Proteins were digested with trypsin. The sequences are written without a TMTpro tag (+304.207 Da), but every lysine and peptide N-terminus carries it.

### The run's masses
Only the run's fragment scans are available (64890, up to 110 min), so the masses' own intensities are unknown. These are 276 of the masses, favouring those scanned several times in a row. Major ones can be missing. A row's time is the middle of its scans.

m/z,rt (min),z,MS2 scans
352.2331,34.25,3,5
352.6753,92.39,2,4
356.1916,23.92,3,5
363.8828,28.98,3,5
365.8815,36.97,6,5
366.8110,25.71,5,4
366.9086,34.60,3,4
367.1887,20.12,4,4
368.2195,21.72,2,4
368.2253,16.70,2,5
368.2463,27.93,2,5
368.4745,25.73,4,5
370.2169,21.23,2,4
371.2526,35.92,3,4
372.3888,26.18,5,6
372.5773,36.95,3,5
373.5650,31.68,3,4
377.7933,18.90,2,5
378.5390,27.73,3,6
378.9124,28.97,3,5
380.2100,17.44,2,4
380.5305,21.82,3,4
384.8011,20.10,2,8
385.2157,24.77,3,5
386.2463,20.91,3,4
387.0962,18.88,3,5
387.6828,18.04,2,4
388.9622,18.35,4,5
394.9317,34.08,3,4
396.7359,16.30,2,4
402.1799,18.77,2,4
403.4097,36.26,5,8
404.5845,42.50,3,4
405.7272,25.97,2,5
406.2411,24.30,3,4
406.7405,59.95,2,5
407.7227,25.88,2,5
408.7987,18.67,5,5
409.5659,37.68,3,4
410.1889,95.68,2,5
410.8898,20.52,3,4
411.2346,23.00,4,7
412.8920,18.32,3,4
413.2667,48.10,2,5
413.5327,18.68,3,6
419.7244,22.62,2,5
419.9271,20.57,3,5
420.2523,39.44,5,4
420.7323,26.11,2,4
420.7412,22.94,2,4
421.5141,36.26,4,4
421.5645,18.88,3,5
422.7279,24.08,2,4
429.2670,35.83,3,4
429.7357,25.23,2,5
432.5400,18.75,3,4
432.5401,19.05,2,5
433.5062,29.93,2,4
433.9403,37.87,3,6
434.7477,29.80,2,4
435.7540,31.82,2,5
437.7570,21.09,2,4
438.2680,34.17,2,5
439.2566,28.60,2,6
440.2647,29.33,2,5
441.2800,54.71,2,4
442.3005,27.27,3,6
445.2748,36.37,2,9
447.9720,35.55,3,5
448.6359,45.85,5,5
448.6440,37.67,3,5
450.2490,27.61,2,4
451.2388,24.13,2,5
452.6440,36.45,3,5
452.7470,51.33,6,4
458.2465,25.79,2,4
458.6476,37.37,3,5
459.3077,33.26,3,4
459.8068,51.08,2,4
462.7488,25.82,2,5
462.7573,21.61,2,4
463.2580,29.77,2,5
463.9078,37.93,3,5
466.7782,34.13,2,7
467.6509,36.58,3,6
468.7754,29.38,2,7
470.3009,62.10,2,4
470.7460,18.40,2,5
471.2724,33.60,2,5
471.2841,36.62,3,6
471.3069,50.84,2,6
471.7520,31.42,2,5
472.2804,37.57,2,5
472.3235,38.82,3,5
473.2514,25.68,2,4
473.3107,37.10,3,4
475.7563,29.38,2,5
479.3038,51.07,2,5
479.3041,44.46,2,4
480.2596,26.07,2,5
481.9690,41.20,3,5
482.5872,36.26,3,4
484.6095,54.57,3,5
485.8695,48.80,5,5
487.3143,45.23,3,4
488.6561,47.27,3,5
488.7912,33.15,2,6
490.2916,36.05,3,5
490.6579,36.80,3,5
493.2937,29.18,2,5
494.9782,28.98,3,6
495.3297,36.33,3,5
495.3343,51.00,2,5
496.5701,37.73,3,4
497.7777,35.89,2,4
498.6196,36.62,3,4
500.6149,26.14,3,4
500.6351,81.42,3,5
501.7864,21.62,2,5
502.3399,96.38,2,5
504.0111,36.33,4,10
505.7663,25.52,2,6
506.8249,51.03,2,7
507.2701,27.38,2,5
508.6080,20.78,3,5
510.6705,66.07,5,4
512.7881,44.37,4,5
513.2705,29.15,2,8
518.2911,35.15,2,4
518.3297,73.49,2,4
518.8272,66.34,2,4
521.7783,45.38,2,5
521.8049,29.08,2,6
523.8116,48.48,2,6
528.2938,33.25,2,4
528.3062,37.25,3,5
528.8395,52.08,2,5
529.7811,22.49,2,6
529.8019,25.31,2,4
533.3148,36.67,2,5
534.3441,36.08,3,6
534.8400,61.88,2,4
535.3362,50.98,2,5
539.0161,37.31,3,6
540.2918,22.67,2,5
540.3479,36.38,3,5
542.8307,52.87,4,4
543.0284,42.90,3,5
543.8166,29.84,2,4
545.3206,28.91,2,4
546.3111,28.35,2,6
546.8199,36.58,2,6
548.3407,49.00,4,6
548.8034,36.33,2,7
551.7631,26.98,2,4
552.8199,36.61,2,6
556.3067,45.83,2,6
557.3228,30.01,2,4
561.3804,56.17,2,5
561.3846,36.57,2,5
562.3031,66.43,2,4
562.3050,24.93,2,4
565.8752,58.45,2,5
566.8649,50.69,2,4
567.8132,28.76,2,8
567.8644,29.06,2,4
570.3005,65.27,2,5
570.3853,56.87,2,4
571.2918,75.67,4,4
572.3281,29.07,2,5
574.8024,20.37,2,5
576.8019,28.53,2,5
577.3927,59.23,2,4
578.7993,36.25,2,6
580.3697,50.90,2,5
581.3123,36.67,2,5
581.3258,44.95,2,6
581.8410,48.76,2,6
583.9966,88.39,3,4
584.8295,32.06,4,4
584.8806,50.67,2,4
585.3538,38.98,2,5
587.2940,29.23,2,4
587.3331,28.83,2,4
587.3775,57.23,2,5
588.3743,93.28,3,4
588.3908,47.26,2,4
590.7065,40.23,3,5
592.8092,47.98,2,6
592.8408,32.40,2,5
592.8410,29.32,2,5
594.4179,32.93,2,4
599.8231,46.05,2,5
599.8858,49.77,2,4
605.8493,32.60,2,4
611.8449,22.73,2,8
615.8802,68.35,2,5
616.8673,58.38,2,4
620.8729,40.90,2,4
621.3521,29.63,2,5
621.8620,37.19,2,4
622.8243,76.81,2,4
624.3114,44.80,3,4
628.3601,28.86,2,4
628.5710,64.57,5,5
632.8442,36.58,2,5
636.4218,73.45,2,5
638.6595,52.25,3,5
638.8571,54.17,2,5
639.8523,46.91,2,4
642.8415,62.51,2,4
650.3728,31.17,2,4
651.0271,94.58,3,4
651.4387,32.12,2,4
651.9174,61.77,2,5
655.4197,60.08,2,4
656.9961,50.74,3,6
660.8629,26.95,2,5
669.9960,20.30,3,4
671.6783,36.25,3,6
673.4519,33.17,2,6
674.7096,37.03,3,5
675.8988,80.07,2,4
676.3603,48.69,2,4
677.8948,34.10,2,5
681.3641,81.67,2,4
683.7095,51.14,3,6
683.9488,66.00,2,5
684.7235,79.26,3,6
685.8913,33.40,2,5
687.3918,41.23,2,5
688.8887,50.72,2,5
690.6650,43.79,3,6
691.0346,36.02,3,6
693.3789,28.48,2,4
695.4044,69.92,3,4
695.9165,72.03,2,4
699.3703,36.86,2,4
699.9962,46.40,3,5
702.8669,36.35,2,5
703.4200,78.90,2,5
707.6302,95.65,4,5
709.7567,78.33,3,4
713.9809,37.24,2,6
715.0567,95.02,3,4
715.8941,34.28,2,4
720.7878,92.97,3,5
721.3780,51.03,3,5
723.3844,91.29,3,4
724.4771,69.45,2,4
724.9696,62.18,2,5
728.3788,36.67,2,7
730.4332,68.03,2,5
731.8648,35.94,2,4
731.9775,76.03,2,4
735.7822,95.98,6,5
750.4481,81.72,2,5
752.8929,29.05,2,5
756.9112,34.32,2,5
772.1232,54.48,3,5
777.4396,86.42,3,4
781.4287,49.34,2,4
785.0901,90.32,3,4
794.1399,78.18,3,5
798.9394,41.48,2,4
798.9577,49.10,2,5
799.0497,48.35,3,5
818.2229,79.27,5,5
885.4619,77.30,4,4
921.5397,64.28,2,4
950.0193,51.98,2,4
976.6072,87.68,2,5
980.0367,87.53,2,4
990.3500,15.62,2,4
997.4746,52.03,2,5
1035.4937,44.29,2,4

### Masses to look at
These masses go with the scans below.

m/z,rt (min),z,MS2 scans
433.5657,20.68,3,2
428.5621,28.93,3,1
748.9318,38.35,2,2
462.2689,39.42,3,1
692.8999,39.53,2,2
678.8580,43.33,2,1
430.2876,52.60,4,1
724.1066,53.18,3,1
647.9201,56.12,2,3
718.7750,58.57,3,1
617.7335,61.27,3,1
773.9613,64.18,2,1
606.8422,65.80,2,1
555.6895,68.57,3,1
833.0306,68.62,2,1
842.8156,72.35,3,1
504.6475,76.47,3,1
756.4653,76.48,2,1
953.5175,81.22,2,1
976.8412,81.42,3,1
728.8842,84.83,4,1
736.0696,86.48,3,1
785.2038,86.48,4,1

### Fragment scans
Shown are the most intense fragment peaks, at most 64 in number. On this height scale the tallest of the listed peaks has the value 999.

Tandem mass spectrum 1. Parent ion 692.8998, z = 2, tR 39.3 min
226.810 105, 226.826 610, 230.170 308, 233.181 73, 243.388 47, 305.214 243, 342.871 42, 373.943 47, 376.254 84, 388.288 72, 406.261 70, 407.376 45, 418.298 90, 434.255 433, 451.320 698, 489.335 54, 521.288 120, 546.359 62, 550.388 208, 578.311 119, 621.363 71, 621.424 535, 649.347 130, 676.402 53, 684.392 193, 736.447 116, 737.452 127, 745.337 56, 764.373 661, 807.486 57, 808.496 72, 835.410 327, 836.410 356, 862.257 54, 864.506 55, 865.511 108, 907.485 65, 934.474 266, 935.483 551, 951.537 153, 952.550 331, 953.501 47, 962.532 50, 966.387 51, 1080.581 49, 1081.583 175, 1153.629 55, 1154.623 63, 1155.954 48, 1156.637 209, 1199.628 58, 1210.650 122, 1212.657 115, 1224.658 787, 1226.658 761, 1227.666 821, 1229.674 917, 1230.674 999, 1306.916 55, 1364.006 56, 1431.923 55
Match: ESGADAVK
Est. probability: 99%
Peak identities: 451.320 y1+, 550.388 y2+, 621.424 y3+, 736.447 y4+, 807.486 y5+, 864.506 y6+, 951.537 y7+, 434.255 b1+, 521.288 b2+, 578.311 b3+, 649.347 b4+, 764.373 b5+, 835.410 b6+, 934.474 b7+, 406.261 a1+, 684.392 parent-NH3++, 305.214 cleaved tag

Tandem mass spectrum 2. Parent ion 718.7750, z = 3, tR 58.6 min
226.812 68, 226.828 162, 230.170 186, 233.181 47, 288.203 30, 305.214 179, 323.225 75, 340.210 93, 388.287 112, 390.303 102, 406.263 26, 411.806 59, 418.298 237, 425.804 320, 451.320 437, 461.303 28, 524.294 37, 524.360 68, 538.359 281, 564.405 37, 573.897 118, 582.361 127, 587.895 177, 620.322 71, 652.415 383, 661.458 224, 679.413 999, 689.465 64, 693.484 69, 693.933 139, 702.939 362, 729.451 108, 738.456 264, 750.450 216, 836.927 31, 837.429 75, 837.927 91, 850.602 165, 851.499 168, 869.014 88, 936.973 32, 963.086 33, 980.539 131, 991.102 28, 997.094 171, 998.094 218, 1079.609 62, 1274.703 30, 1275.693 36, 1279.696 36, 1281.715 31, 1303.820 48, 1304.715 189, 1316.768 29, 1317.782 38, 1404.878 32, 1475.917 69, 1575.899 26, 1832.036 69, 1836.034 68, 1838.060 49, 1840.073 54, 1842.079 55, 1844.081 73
Match: IKPQVETAPMK
Est. probability: 99%
Peak identities: 451.320 y1+, 582.361 y2+, 679.413 y3+, 340.210 y3++, 750.450 y4+, 851.499 y5+, 980.539 y6+, 1079.609 y7+, 1304.715 y9+, 869.014 y10++, 418.298 b1+, 850.602 b2+, 425.804 b2++, 538.359 b4++, 587.895 b5++, 1303.820 b6+, 652.415 b6++, 1404.878 b7+, 702.939 b7++, 1475.917 b8+, 738.456 b8++, 693.933 b7-H2O++, 729.451 b8-H2O++, 390.303 a1+, 305.214 cleaved tag

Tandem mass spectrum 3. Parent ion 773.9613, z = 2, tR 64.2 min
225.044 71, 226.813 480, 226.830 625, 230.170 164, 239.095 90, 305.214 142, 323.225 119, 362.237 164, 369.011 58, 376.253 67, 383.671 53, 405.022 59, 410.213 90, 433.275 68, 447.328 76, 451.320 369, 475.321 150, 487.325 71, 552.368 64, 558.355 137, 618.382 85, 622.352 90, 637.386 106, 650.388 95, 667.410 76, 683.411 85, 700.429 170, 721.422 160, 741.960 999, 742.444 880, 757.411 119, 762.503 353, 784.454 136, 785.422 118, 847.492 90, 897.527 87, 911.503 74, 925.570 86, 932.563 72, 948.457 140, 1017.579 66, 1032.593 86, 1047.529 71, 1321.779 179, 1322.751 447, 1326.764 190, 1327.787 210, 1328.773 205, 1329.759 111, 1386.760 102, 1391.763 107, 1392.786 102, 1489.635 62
Match: GIM[Oxidation]YPLTK
Est. probability: 99%
Peak identities: 451.320 y1+, 552.368 y2+, 762.503 y4+, 925.570 y5+, 362.237 b1+, 475.321 b2+, 622.352 b3+, 785.422 b4+, 558.355 b3-CH4SO+, 721.422 b4-CH4SO+, 447.328 a2+, 741.960 parent-CH4SO++, 305.214 cleaved tag

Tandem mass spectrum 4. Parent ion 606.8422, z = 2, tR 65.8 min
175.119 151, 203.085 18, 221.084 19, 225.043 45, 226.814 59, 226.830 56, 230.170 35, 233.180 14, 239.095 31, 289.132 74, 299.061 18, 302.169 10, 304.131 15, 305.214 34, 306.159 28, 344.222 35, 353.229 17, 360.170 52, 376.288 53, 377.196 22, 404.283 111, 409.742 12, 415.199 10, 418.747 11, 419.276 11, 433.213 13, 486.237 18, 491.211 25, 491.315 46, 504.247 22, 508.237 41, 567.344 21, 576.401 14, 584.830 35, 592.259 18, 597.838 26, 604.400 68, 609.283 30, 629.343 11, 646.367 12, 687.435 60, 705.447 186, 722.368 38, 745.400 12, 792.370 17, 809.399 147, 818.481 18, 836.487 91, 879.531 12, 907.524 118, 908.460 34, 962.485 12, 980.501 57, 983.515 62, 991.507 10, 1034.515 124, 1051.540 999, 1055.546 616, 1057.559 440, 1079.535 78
Match: VSLTMAMR
Est. probability: 99%
Peak identities: 175.119 y1+, 306.159 y2+, 377.196 y3+, 508.237 y4+, 609.283 y5+, 722.368 y6+, 809.399 y7+, 404.283 b1+, 491.315 b2+, 604.400 b3+, 705.447 b4+, 836.487 b5+, 907.524 b6+, 289.132 y2-NH3+, 360.170 y3-NH3+, 491.211 y4-NH3+, 592.259 y5-NH3+, 792.370 y7-NH3+, 687.435 b4-H2O+, 818.481 b5-H2O+, 376.288 a1+, 576.401 a3+, 879.531 a6+, 597.838 parent-H2O++, 302.169 int. SLT, 304.131 int. TMA, 433.213 int. SLTM, 305.214 cleaved tag

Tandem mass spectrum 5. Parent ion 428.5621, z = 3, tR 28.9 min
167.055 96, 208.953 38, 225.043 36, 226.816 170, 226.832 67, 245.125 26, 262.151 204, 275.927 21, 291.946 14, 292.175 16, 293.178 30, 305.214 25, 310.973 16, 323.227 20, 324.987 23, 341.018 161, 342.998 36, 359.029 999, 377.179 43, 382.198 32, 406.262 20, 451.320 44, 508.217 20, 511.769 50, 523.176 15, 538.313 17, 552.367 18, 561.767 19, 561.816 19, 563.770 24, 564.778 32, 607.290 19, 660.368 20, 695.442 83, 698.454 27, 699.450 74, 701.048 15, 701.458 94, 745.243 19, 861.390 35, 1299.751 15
Match: TDRVMN[Deamidated]SR
Est. probability: 99%
Peak identities: 262.151 y2+, 377.179 y3+, 508.217 y4+, 607.290 y5+, 382.198 y6++, 406.262 b1+, 511.769 b6++, 245.125 y2-NH3+, 861.390 y7-NH3+, 660.368 b3-NH3+, 305.214 cleaved tag

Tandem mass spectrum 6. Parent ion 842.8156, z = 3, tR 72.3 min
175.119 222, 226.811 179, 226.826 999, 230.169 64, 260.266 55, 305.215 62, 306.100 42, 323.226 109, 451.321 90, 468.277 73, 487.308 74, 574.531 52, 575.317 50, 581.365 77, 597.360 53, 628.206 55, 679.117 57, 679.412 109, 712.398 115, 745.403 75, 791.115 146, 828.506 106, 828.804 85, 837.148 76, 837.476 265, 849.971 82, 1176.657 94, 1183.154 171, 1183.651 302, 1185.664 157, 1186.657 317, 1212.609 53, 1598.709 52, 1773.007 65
Match: YLMGVGKPEDLVEGVRR
Est. probability: 90%
Peak identities: 175.119 y1+, 487.308 y4+, 828.506 y7+, 468.277 b1+, 581.365 b2+, 712.398 b3+, 679.412 b7++, 849.971 b10++, 1176.657 b16++, 837.148 parent-NH3+++, 305.215 cleaved tag

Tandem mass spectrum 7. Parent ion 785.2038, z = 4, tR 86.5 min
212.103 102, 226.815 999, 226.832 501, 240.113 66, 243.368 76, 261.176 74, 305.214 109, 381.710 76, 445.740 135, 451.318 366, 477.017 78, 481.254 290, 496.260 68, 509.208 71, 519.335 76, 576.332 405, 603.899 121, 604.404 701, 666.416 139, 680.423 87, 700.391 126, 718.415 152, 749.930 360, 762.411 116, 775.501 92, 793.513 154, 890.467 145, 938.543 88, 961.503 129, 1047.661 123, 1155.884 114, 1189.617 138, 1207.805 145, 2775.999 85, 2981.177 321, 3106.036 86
Match: DGVWQAVEIQSWNIPNIKK
Est. probability: 90%
Peak identities: 451.318 y1+, 1207.805 y5+, 604.404 y5++, 576.332 b3+, 762.411 b4+, 890.467 b5+, 961.503 b6+, 1189.617 b8+, 305.214 cleaved tag

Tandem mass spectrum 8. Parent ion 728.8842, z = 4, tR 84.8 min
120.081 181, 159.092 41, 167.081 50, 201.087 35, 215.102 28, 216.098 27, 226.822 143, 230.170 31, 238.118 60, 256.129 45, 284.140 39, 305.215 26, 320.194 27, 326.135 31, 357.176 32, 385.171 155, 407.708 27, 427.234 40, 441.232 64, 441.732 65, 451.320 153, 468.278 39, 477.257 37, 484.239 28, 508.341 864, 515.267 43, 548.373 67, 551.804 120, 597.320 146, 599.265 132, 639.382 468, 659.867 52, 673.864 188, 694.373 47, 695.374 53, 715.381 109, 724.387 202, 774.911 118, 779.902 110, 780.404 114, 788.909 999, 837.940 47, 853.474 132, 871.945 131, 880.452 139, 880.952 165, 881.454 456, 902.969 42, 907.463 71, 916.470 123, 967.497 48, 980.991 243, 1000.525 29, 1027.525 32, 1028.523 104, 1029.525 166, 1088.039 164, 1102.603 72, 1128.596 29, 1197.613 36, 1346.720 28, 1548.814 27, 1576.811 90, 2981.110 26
Match: FRPSYFPFTEPSAEVDVMGK
Est. probability: 99%
Peak identities: 451.320 y1+, 508.341 y2+, 639.382 y3+, 320.194 y3++, 853.474 y5+, 1102.603 b6+, 551.804 b6++, 1346.720 b8+, 673.864 b8++, 724.387 b9++, 1576.811 b10+, 788.909 b10++, 880.952 b12++, 916.470 b13++, 980.991 b14++, 1088.039 b16++, 715.381 b9-H2O++, 779.902 b10-H2O++, 871.945 b12-H2O++, 907.463 b13-H2O++, 1548.814 a10+, 201.087 int. AE, 215.102 int. VD, 238.118 int. PSA-H2O, 256.129 int. PSA, 385.171 int. EPSA, 484.239 int. PSAEV, 599.265 int. PSAEVD, 120.081 immonium F, 305.215 cleaved tag, 780.404 b10-H2O++ iso1

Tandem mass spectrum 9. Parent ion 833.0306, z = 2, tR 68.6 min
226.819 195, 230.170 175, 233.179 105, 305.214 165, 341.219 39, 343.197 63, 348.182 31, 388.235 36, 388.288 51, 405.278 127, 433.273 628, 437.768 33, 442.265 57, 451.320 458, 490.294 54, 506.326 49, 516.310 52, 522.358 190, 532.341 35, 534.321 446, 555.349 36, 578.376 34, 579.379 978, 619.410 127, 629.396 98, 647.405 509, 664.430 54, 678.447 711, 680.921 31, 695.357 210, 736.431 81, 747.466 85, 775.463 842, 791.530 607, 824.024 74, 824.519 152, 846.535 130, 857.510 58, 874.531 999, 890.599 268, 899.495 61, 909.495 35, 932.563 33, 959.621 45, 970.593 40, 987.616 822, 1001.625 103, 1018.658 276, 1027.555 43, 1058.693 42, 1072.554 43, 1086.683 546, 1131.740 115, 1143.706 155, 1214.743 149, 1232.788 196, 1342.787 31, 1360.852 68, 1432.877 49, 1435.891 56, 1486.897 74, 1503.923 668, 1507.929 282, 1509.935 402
Match: QTIQVIVGAK
Est. probability: 99%
Peak identities: 451.320 y1+, 522.358 y2+, 579.379 y3+, 678.447 y4+, 791.530 y5+, 890.599 y6+, 1018.658 y7+, 1131.740 y8+, 1232.788 y9+, 433.273 b1+, 534.321 b2+, 647.405 b3+, 775.463 b4+, 874.531 b5+, 987.616 b6+, 1086.683 b7+, 1143.706 b8+, 1214.743 b9+, 1001.625 y7-NH3+, 516.310 b2-H2O+, 629.396 b3-H2O+, 857.510 b5-NH3+, 970.593 b6-NH3+, 405.278 a1+, 506.326 a2+, 619.410 a3+, 747.466 a4+, 846.535 a5+, 959.621 a6+, 1058.693 a7+, 824.024 parent-H2O++, 824.519 parent-NH3++, 341.219 int. IQV, 343.197 int. TIQ, 442.265 int. TIQV, 305.214 cleaved tag

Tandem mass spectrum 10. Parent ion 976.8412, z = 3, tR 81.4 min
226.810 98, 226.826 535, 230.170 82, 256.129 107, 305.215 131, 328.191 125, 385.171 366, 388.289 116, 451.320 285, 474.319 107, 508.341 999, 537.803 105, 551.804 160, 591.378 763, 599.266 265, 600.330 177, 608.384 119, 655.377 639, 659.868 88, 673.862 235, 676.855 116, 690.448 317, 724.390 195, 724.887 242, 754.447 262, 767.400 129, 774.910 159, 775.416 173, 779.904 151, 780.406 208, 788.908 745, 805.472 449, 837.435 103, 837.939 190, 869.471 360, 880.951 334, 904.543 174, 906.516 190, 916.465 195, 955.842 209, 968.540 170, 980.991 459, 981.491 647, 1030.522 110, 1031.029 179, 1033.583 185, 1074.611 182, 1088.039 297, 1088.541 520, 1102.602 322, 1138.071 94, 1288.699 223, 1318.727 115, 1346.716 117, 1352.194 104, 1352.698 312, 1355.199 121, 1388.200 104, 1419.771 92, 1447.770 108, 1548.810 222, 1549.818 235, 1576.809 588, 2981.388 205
Compared with scan 8, this peptide measures about 15.99 Da heavier. Shared peaks include scan 8's b10+, b10++, b12++, b13++, b14++, b16++, y1+ and y2+. Shifted by that mass, divided by the ion's charge: scan 8's y3+ to 655.377, y3++ to 328.191, y5+ to 869.471.
Match: FRPSYFPFTEPSAEVDVM[Oxidation]GK
Est. probability: 99%
Peak identities: 451.320 y1+, 508.341 y2+, 655.377 y3+, 328.191 y3++, 754.447 y4+, 869.471 y5+, 968.540 y6+, 1352.698 y10+, 676.855 y10++, 608.384 b2+, 1102.602 b6+, 551.804 b6++, 600.330 b7++, 1346.716 b8+, 673.862 b8++, 1447.770 b9+, 724.390 b9++, 1576.809 b10+, 788.908 b10++, 837.435 b11++, 880.951 b12++, 916.465 b13++, 980.991 b14++, 1030.522 b15++, 1088.039 b16++, 591.378 y3-CH4SO+, 690.448 y4-CH4SO+, 805.472 y5-CH4SO+, 904.543 y6-CH4SO+, 1033.583 y7-CH4SO+, 1288.699 y10-CH4SO+, 779.904 b10-H2O++, 1074.611 a6+, 1318.727 a8+, 1419.771 a9+, 1548.810 a10+, 256.129 int. PSA, 385.171 int. EPSA, 599.266 int. PSAEVD, 305.215 cleaved tag, 724.887 b9++ iso1, 780.406 b10-H2O++ iso1, 837.939 b11++ iso1, 981.491 b14++ iso1, 1031.029 b15++ iso1, 1088.541 b16++ iso1, 1549.818 a10+ iso1

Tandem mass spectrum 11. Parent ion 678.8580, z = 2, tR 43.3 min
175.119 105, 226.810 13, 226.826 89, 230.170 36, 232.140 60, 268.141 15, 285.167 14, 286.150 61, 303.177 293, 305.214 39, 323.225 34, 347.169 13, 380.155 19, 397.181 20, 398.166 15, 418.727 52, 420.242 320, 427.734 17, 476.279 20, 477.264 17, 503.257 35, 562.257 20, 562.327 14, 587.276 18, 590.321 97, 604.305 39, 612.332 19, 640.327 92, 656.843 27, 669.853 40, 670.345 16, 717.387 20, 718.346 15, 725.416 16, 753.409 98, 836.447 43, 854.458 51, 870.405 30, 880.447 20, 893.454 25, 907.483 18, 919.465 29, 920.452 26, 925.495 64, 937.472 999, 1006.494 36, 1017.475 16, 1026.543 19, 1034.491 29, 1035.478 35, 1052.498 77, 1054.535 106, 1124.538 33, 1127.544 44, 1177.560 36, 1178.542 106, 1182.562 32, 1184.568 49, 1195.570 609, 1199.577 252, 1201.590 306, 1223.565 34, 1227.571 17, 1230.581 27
Match: N[Deamidated]GYLTAEQR
Est. probability: 99%
Peak identities: 175.119 y1+, 303.177 y2+, 503.257 y4+, 604.305 y5+, 717.387 y6+, 880.447 y7+, 937.472 y8+, 420.242 b1+, 477.264 b2+, 640.327 b3+, 753.409 b4+, 854.458 b5+, 925.495 b6+, 1054.535 b7+, 285.167 y2-H2O+, 286.150 y2-NH3+, 587.276 y5-NH3+, 919.465 y8-H2O+, 920.452 y8-NH3+, 836.447 b5-H2O+, 907.483 b6-H2O+, 612.332 a3+, 725.416 a4+, 1026.543 a7+, 669.853 parent-H2O++, 670.345 parent-NH3++, 305.214 cleaved tag

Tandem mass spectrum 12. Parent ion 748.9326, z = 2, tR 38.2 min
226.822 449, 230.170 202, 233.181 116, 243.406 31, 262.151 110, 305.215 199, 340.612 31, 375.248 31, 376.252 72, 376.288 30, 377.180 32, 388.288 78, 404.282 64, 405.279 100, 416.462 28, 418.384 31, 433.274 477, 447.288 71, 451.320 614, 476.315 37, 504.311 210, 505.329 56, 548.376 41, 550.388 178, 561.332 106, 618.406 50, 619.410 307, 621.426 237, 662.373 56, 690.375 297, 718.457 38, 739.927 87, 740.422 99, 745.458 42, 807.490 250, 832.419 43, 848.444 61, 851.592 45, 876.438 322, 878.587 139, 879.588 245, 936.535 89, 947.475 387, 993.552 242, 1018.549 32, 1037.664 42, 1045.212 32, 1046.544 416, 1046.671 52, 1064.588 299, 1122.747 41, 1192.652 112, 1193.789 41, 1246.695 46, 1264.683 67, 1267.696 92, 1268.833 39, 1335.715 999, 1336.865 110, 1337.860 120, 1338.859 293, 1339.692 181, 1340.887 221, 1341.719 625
Match: QAGEGEAVK
Est. probability: 99%
Peak identities: 451.320 y1+, 550.388 y2+, 621.426 y3+, 807.490 y5+, 936.535 y6+, 993.552 y7+, 1064.588 y8+, 433.274 b1+, 504.311 b2+, 561.332 b3+, 690.375 b4+, 876.438 b6+, 947.475 b7+, 1046.544 b8+, 405.279 a1+, 476.315 a2+, 848.444 a6+, 1018.549 a8+, 739.927 parent-H2O++, 740.422 parent-NH3++, 305.215 cleaved tag

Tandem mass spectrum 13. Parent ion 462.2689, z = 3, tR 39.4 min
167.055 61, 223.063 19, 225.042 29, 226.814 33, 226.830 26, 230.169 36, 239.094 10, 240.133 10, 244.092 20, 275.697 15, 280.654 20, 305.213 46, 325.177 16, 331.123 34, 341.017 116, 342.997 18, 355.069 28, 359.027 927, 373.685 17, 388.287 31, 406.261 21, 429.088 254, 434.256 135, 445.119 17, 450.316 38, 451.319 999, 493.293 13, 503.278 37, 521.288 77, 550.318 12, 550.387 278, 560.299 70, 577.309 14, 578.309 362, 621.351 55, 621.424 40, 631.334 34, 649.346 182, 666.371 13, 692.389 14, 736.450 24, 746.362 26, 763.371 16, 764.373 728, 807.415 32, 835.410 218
Same neutral mass as scan 1, at another charge and at about the same time. Shared peaks include scan 1's b3+, b4+, b5+, b6+, y1+, y2+, y3+ and y4+.
Match: ESGADAVK
Est. probability: 99%
Peak identities: 451.319 y1+, 550.387 y2+, 275.697 y2++, 621.424 y3+, 736.450 y4+, 434.256 b1+, 521.288 b2+, 578.309 b3+, 649.346 b4+, 764.373 b5+, 835.410 b6+, 503.278 b2-H2O+, 560.299 b3-H2O+, 631.334 b4-H2O+, 746.362 b5-H2O+, 406.261 a1+, 493.293 a2+, 550.318 a3+, 621.351 a4+, 807.415 a6+, 244.092 int. GAD, 331.123 int. SGAD, 305.213 cleaved tag

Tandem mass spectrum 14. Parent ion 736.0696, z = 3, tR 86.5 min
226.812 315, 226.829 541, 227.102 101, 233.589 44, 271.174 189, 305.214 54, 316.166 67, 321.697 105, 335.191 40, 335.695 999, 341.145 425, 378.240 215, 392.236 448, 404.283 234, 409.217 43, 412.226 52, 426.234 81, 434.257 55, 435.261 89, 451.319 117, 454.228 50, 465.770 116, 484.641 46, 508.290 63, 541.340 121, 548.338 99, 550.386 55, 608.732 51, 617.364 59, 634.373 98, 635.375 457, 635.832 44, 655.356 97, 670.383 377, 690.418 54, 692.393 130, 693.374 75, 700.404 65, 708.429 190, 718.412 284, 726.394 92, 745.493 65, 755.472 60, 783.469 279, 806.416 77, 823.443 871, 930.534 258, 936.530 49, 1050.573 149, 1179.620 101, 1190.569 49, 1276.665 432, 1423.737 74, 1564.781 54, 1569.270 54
Match: VHEIFPENIPAFVSFR
Est. probability: 99%
Peak identities: 409.217 y3+, 508.290 y4+, 655.356 y5+, 726.394 y6+, 823.443 y7+, 412.226 y7++, 936.530 y8+, 1050.573 y9+, 1179.620 y10+, 1276.665 y11+, 1423.737 y12+, 404.283 b1+, 541.340 b2+, 271.174 b2++, 670.383 b3+, 335.695 b3++, 783.469 b4+, 392.236 b4++, 930.534 b5+, 465.770 b5++, 635.832 b8++, 806.416 y7-NH3+, 755.472 a4+, 227.102 int. PE, 316.166 int. PAF, 341.145 int. PEN, 454.228 int. PENI, 305.214 cleaved tag

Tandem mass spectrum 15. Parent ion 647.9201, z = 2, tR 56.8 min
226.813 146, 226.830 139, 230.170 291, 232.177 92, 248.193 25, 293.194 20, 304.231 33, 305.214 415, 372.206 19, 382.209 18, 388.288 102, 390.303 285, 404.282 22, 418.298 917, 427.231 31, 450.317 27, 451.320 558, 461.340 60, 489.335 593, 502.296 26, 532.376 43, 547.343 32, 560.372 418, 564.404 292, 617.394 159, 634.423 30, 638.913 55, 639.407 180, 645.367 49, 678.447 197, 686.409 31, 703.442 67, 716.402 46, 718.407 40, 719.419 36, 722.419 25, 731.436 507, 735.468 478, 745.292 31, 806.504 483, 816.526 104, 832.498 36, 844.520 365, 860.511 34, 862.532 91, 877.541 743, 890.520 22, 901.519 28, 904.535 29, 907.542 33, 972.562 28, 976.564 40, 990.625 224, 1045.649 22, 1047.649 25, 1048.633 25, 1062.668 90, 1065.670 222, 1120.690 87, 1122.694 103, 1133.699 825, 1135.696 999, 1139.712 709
Match: LAAGNLK
Est. probability: 99%
Peak identities: 451.320 y1+, 564.404 y2+, 678.447 y3+, 735.468 y4+, 806.504 y5+, 877.541 y6+, 418.298 b1+, 489.335 b2+, 560.372 b3+, 617.394 b4+, 731.436 b5+, 844.520 b6+, 860.511 y6-NH3+, 390.303 a1+, 461.340 a2+, 532.376 a3+, 703.442 a5+, 816.526 a6+, 638.913 parent-H2O++, 639.407 parent-NH3++, 305.214 cleaved tag

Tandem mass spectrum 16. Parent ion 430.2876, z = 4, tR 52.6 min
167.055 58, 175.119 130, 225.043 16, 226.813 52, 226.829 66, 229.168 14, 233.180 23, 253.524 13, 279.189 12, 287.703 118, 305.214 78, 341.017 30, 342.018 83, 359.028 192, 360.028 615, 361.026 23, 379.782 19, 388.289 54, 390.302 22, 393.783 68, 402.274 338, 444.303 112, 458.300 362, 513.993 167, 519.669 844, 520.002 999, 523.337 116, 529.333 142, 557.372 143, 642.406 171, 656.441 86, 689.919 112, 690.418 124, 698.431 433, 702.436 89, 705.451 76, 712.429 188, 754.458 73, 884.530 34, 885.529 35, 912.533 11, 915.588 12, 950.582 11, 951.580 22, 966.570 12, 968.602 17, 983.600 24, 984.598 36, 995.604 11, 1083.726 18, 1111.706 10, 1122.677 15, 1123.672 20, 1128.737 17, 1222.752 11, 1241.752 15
Match: IRVIEPVKR
Est. probability: 99%
Peak identities: 175.119 y1+, 402.274 y4++, 523.337 y6++, 287.703 b2++, 393.783 b4++, 915.588 b5+, 458.300 b5++, 1111.706 b7+, 642.406 y8-NH3++, 557.372 b2-NH3+, 279.189 b2-NH3++, 656.441 b3-NH3+, 390.302 a1+, 1083.726 a7+, 305.214 cleaved tag

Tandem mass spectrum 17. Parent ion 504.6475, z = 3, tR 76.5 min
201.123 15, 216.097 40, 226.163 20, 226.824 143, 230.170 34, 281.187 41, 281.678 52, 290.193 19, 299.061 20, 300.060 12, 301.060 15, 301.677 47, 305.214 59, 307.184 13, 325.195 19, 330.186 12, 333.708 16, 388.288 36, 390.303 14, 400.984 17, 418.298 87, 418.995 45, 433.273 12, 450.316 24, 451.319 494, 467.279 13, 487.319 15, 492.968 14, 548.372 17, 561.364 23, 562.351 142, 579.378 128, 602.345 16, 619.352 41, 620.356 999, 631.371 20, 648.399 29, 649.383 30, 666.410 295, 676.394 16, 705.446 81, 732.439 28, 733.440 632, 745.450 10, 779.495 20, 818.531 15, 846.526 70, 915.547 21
Match: LSDLLSQK
Est. probability: 99%
Peak identities: 451.319 y1+, 226.163 y1++, 579.378 y2+, 290.193 y2++, 666.410 y3+, 333.708 y3++, 779.495 y4+, 418.298 b1+, 620.356 b3+, 733.440 b4+, 846.526 b5+, 561.364 y2-H2O+, 562.351 y2-NH3+, 281.678 y2-NH3++, 648.399 y3-H2O+, 649.383 y3-NH3+, 325.195 y3-NH3++, 487.319 b2-H2O+, 602.345 b3-H2O+, 915.547 b6-H2O+, 390.303 a1+, 705.446 a4+, 818.531 a5+, 201.123 int. LS, 216.097 int. SQ, 305.214 cleaved tag

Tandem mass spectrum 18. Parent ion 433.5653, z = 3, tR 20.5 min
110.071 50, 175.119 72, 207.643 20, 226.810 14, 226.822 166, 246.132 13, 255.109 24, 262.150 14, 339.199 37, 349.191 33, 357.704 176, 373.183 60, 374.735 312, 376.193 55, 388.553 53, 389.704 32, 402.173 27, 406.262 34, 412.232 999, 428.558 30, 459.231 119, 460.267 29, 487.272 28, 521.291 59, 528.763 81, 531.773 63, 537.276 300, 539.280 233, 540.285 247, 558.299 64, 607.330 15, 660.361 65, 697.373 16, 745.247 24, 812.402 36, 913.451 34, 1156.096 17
Compared with scan 5, this peptide measures about 15.01 Da heavier. Shared peaks include that scan's b1+ and y2+. Moved by the same mass, divided by the ion's charge: scan 5's y6++ to 389.704.
Match: TDRVM[Oxidation]NSR
Est. probability: 90%
Peak identities: 175.119 y1+, 262.150 y2+, 376.193 y3+, 389.704 y6++, 406.262 b1+, 521.291 b2+, 339.199 b3++, 459.231 y4-CH4SO+, 558.299 y5-CH4SO+, 357.704 y6-CH4SO++, 660.361 b3-NH3+, 412.232 parent-CH4SO+++

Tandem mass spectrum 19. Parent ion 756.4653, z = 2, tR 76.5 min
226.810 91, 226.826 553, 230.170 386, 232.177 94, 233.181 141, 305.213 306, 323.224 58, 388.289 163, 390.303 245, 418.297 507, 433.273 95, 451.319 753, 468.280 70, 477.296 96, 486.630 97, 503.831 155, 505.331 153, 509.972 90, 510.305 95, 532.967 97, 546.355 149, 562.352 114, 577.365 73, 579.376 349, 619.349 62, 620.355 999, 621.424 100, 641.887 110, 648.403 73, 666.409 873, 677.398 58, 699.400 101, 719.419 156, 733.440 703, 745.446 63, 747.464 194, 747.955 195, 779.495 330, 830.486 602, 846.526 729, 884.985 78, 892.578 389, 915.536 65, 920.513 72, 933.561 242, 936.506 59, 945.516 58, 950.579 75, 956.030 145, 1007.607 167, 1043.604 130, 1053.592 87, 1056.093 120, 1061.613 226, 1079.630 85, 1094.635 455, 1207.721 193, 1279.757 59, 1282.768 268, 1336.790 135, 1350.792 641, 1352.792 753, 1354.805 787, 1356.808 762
The same neutral mass as scan 17, at another charge and at about the same time. The peaks in common include scan 17's b1+, b3+, b4+, b5+, y1+, y2+, y3+ and y4+.
Match: LSDLLSQK
Est. probability: 99%
Peak identities: 451.319 y1+, 579.376 y2+, 666.409 y3+, 779.495 y4+, 892.578 y5+, 1007.607 y6+, 1094.635 y7+, 418.297 b1+, 505.331 b2+, 620.355 b3+, 733.440 b4+, 846.526 b5+, 933.561 b6+, 1061.613 b7+, 562.352 y2-NH3+, 648.403 y3-H2O+, 915.536 b6-H2O+, 1043.604 b7-H2O+, 390.303 a1+, 747.464 parent-H2O++, 747.955 parent-NH3++, 305.213 cleaved tag

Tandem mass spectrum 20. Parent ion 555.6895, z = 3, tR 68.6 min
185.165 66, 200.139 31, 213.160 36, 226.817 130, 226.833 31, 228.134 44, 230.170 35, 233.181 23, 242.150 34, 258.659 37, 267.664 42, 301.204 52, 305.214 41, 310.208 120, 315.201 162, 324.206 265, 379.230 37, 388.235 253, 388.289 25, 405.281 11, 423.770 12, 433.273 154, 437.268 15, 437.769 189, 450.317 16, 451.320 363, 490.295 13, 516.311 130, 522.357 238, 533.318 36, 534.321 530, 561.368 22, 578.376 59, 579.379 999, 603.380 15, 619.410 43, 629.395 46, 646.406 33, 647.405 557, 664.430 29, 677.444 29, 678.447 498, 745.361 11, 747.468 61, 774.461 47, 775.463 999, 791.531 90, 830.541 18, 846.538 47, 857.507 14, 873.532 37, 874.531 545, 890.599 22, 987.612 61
The same neutral mass as scan 9, at another charge and at about the same time. Shared peaks include that scan's b5+, b6+, y1+, y2+, y3+, y4+, y5+ and y6+.
Match: QTIQVIVGAK
Est. probability: 99%
Peak identities: 451.320 y1+, 522.357 y2+, 579.379 y3+, 678.447 y4+, 791.531 y5+, 890.599 y6+, 433.273 b1+, 534.321 b2+, 647.405 b3+, 775.463 b4+, 874.531 b5+, 987.612 b6+, 561.368 y3-H2O+, 516.311 b2-H2O+, 629.395 b3-H2O+, 857.507 b5-NH3+, 405.281 a1+, 619.410 a3+, 747.468 a4+, 846.538 a5+, 185.165 int. VI-CO, 200.139 int. QV-CO, 213.160 int. VI, 228.134 int. QV, 242.150 int. IQ, 305.214 cleaved tag

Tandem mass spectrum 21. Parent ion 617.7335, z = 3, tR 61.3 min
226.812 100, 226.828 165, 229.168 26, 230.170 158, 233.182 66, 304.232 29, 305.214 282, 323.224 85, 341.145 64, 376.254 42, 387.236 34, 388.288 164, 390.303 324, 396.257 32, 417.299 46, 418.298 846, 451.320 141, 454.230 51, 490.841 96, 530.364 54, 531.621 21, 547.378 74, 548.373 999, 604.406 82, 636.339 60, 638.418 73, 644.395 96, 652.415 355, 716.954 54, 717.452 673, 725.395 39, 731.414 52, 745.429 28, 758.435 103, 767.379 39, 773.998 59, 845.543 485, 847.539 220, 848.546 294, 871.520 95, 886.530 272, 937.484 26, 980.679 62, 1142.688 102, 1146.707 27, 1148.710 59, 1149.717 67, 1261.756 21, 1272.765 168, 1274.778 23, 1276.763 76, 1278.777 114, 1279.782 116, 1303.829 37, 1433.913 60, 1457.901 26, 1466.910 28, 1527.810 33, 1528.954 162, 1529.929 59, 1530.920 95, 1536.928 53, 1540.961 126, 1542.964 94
Match: LPENLKPK
Est. probability: 99%
Peak identities: 451.320 y1+, 548.373 y2+, 980.679 y3+, 490.841 y3++, 547.378 y4++, 604.406 y5++, 717.452 y7++, 418.298 b1+, 644.395 b3+, 758.435 b4+, 871.520 b5+, 1303.829 b6+, 652.415 b6++, 530.364 y2-H2O+, 390.303 a1+, 341.145 int. PEN, 454.230 int. PENL, 886.530 int. PENLK, 305.214 cleaved tag

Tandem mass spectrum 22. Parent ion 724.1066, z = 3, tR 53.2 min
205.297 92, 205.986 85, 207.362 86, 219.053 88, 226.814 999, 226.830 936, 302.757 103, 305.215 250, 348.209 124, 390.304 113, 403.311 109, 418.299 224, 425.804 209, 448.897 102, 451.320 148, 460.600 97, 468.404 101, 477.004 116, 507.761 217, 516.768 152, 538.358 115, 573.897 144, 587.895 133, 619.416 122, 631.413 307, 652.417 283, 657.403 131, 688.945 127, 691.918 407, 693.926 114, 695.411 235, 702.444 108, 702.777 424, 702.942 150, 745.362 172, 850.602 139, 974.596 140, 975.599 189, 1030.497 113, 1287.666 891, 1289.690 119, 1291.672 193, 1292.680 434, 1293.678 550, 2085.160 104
Compared with scan 2, this peptide measures about 15.99 Da heavier. Shared peaks include scan 2's b1+, b2+, b2++, b4++, b5++, b6++, b7++ and y1+. Moved by the same mass, divided by the ion's charge: scan 2's y3+ to 695.411, y3++ to 348.209.
Match: IKPQVETAPM[Oxidation]K
Est. probability: 99%
Peak identities: 451.320 y1+, 695.411 y3+, 348.209 y3++, 418.299 b1+, 850.602 b2+, 425.804 b2++, 538.358 b4++, 587.895 b5++, 652.417 b6++, 702.942 b7++, 631.413 y3-CH4SO+, 702.444 y4-CH4SO+, 390.304 a1+, 702.777 parent-CH4SO+++, 305.215 cleaved tag

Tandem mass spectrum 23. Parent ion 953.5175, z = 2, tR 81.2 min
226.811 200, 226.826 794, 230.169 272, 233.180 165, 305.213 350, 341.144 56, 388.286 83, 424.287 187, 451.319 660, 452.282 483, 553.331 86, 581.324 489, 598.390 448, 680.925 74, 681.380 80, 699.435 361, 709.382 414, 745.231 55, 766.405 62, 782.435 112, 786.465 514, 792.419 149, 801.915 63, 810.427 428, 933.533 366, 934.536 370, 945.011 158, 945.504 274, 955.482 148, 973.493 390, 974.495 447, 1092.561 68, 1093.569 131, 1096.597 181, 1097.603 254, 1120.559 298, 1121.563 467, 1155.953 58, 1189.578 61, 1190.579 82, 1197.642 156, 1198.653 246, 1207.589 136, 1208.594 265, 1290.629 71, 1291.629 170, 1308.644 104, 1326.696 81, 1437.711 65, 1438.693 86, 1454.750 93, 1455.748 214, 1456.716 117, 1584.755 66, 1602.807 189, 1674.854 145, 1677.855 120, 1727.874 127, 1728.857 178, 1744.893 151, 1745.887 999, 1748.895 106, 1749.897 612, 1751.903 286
Match: FEQTYFSTFK
Est. probability: 99%
Peak identities: 451.319 y1+, 598.390 y2+, 699.435 y3+, 786.465 y4+, 933.533 y5+, 1096.597 y6+, 1197.642 y7+, 1454.750 y9+, 452.282 b1+, 581.324 b2+, 709.382 b3+, 810.427 b4+, 973.493 b5+, 1120.559 b6+, 1207.589 b7+, 1308.644 b8+, 792.419 b4-H2O+, 955.482 b5-H2O+, 1189.578 b7-H2O+, 1290.629 b8-H2O+, 1438.693 b9-NH3+, 424.287 a1+, 553.331 a2+, 782.435 a4+, 945.504 a5+, 1092.561 a6+, 305.213 cleaved tag, 934.536 y5+ iso1, 974.495 b5+ iso1, 1190.579 b7-H2O+ iso1

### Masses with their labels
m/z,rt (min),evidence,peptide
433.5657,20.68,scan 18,TDRVM[Oxidation]NSR
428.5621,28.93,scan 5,TDRVMN[Deamidated]SR
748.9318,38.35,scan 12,QAGEGEAVK
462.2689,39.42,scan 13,ESGADAVK
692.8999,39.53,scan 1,ESGADAVK
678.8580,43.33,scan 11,N[Deamidated]GYLTAEQR
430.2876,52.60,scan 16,IRVIEPVKR
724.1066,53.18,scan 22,IKPQVETAPM[Oxidation]K
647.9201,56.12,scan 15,LAAGNLK
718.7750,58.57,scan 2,IKPQVETAPMK
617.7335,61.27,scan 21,LPENLKPK
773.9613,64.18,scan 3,GIM[Oxidation]YPLTK
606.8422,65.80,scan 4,VSLTMAMR
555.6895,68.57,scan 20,QTIQVIVGAK
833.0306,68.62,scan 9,QTIQVIVGAK
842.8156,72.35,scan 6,YLMGVGKPEDLVEGVRR
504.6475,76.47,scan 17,LSDLLSQK
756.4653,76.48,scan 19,LSDLLSQK
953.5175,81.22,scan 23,FEQTYFSTFK
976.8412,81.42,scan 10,FRPSYFPFTEPSAEVDVM[Oxidation]GK
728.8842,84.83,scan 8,FRPSYFPFTEPSAEVDVMGK
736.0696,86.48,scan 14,VHEIFPENIPAFVSFR
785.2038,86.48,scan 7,DGVWQAVEIQSWNIPNIKK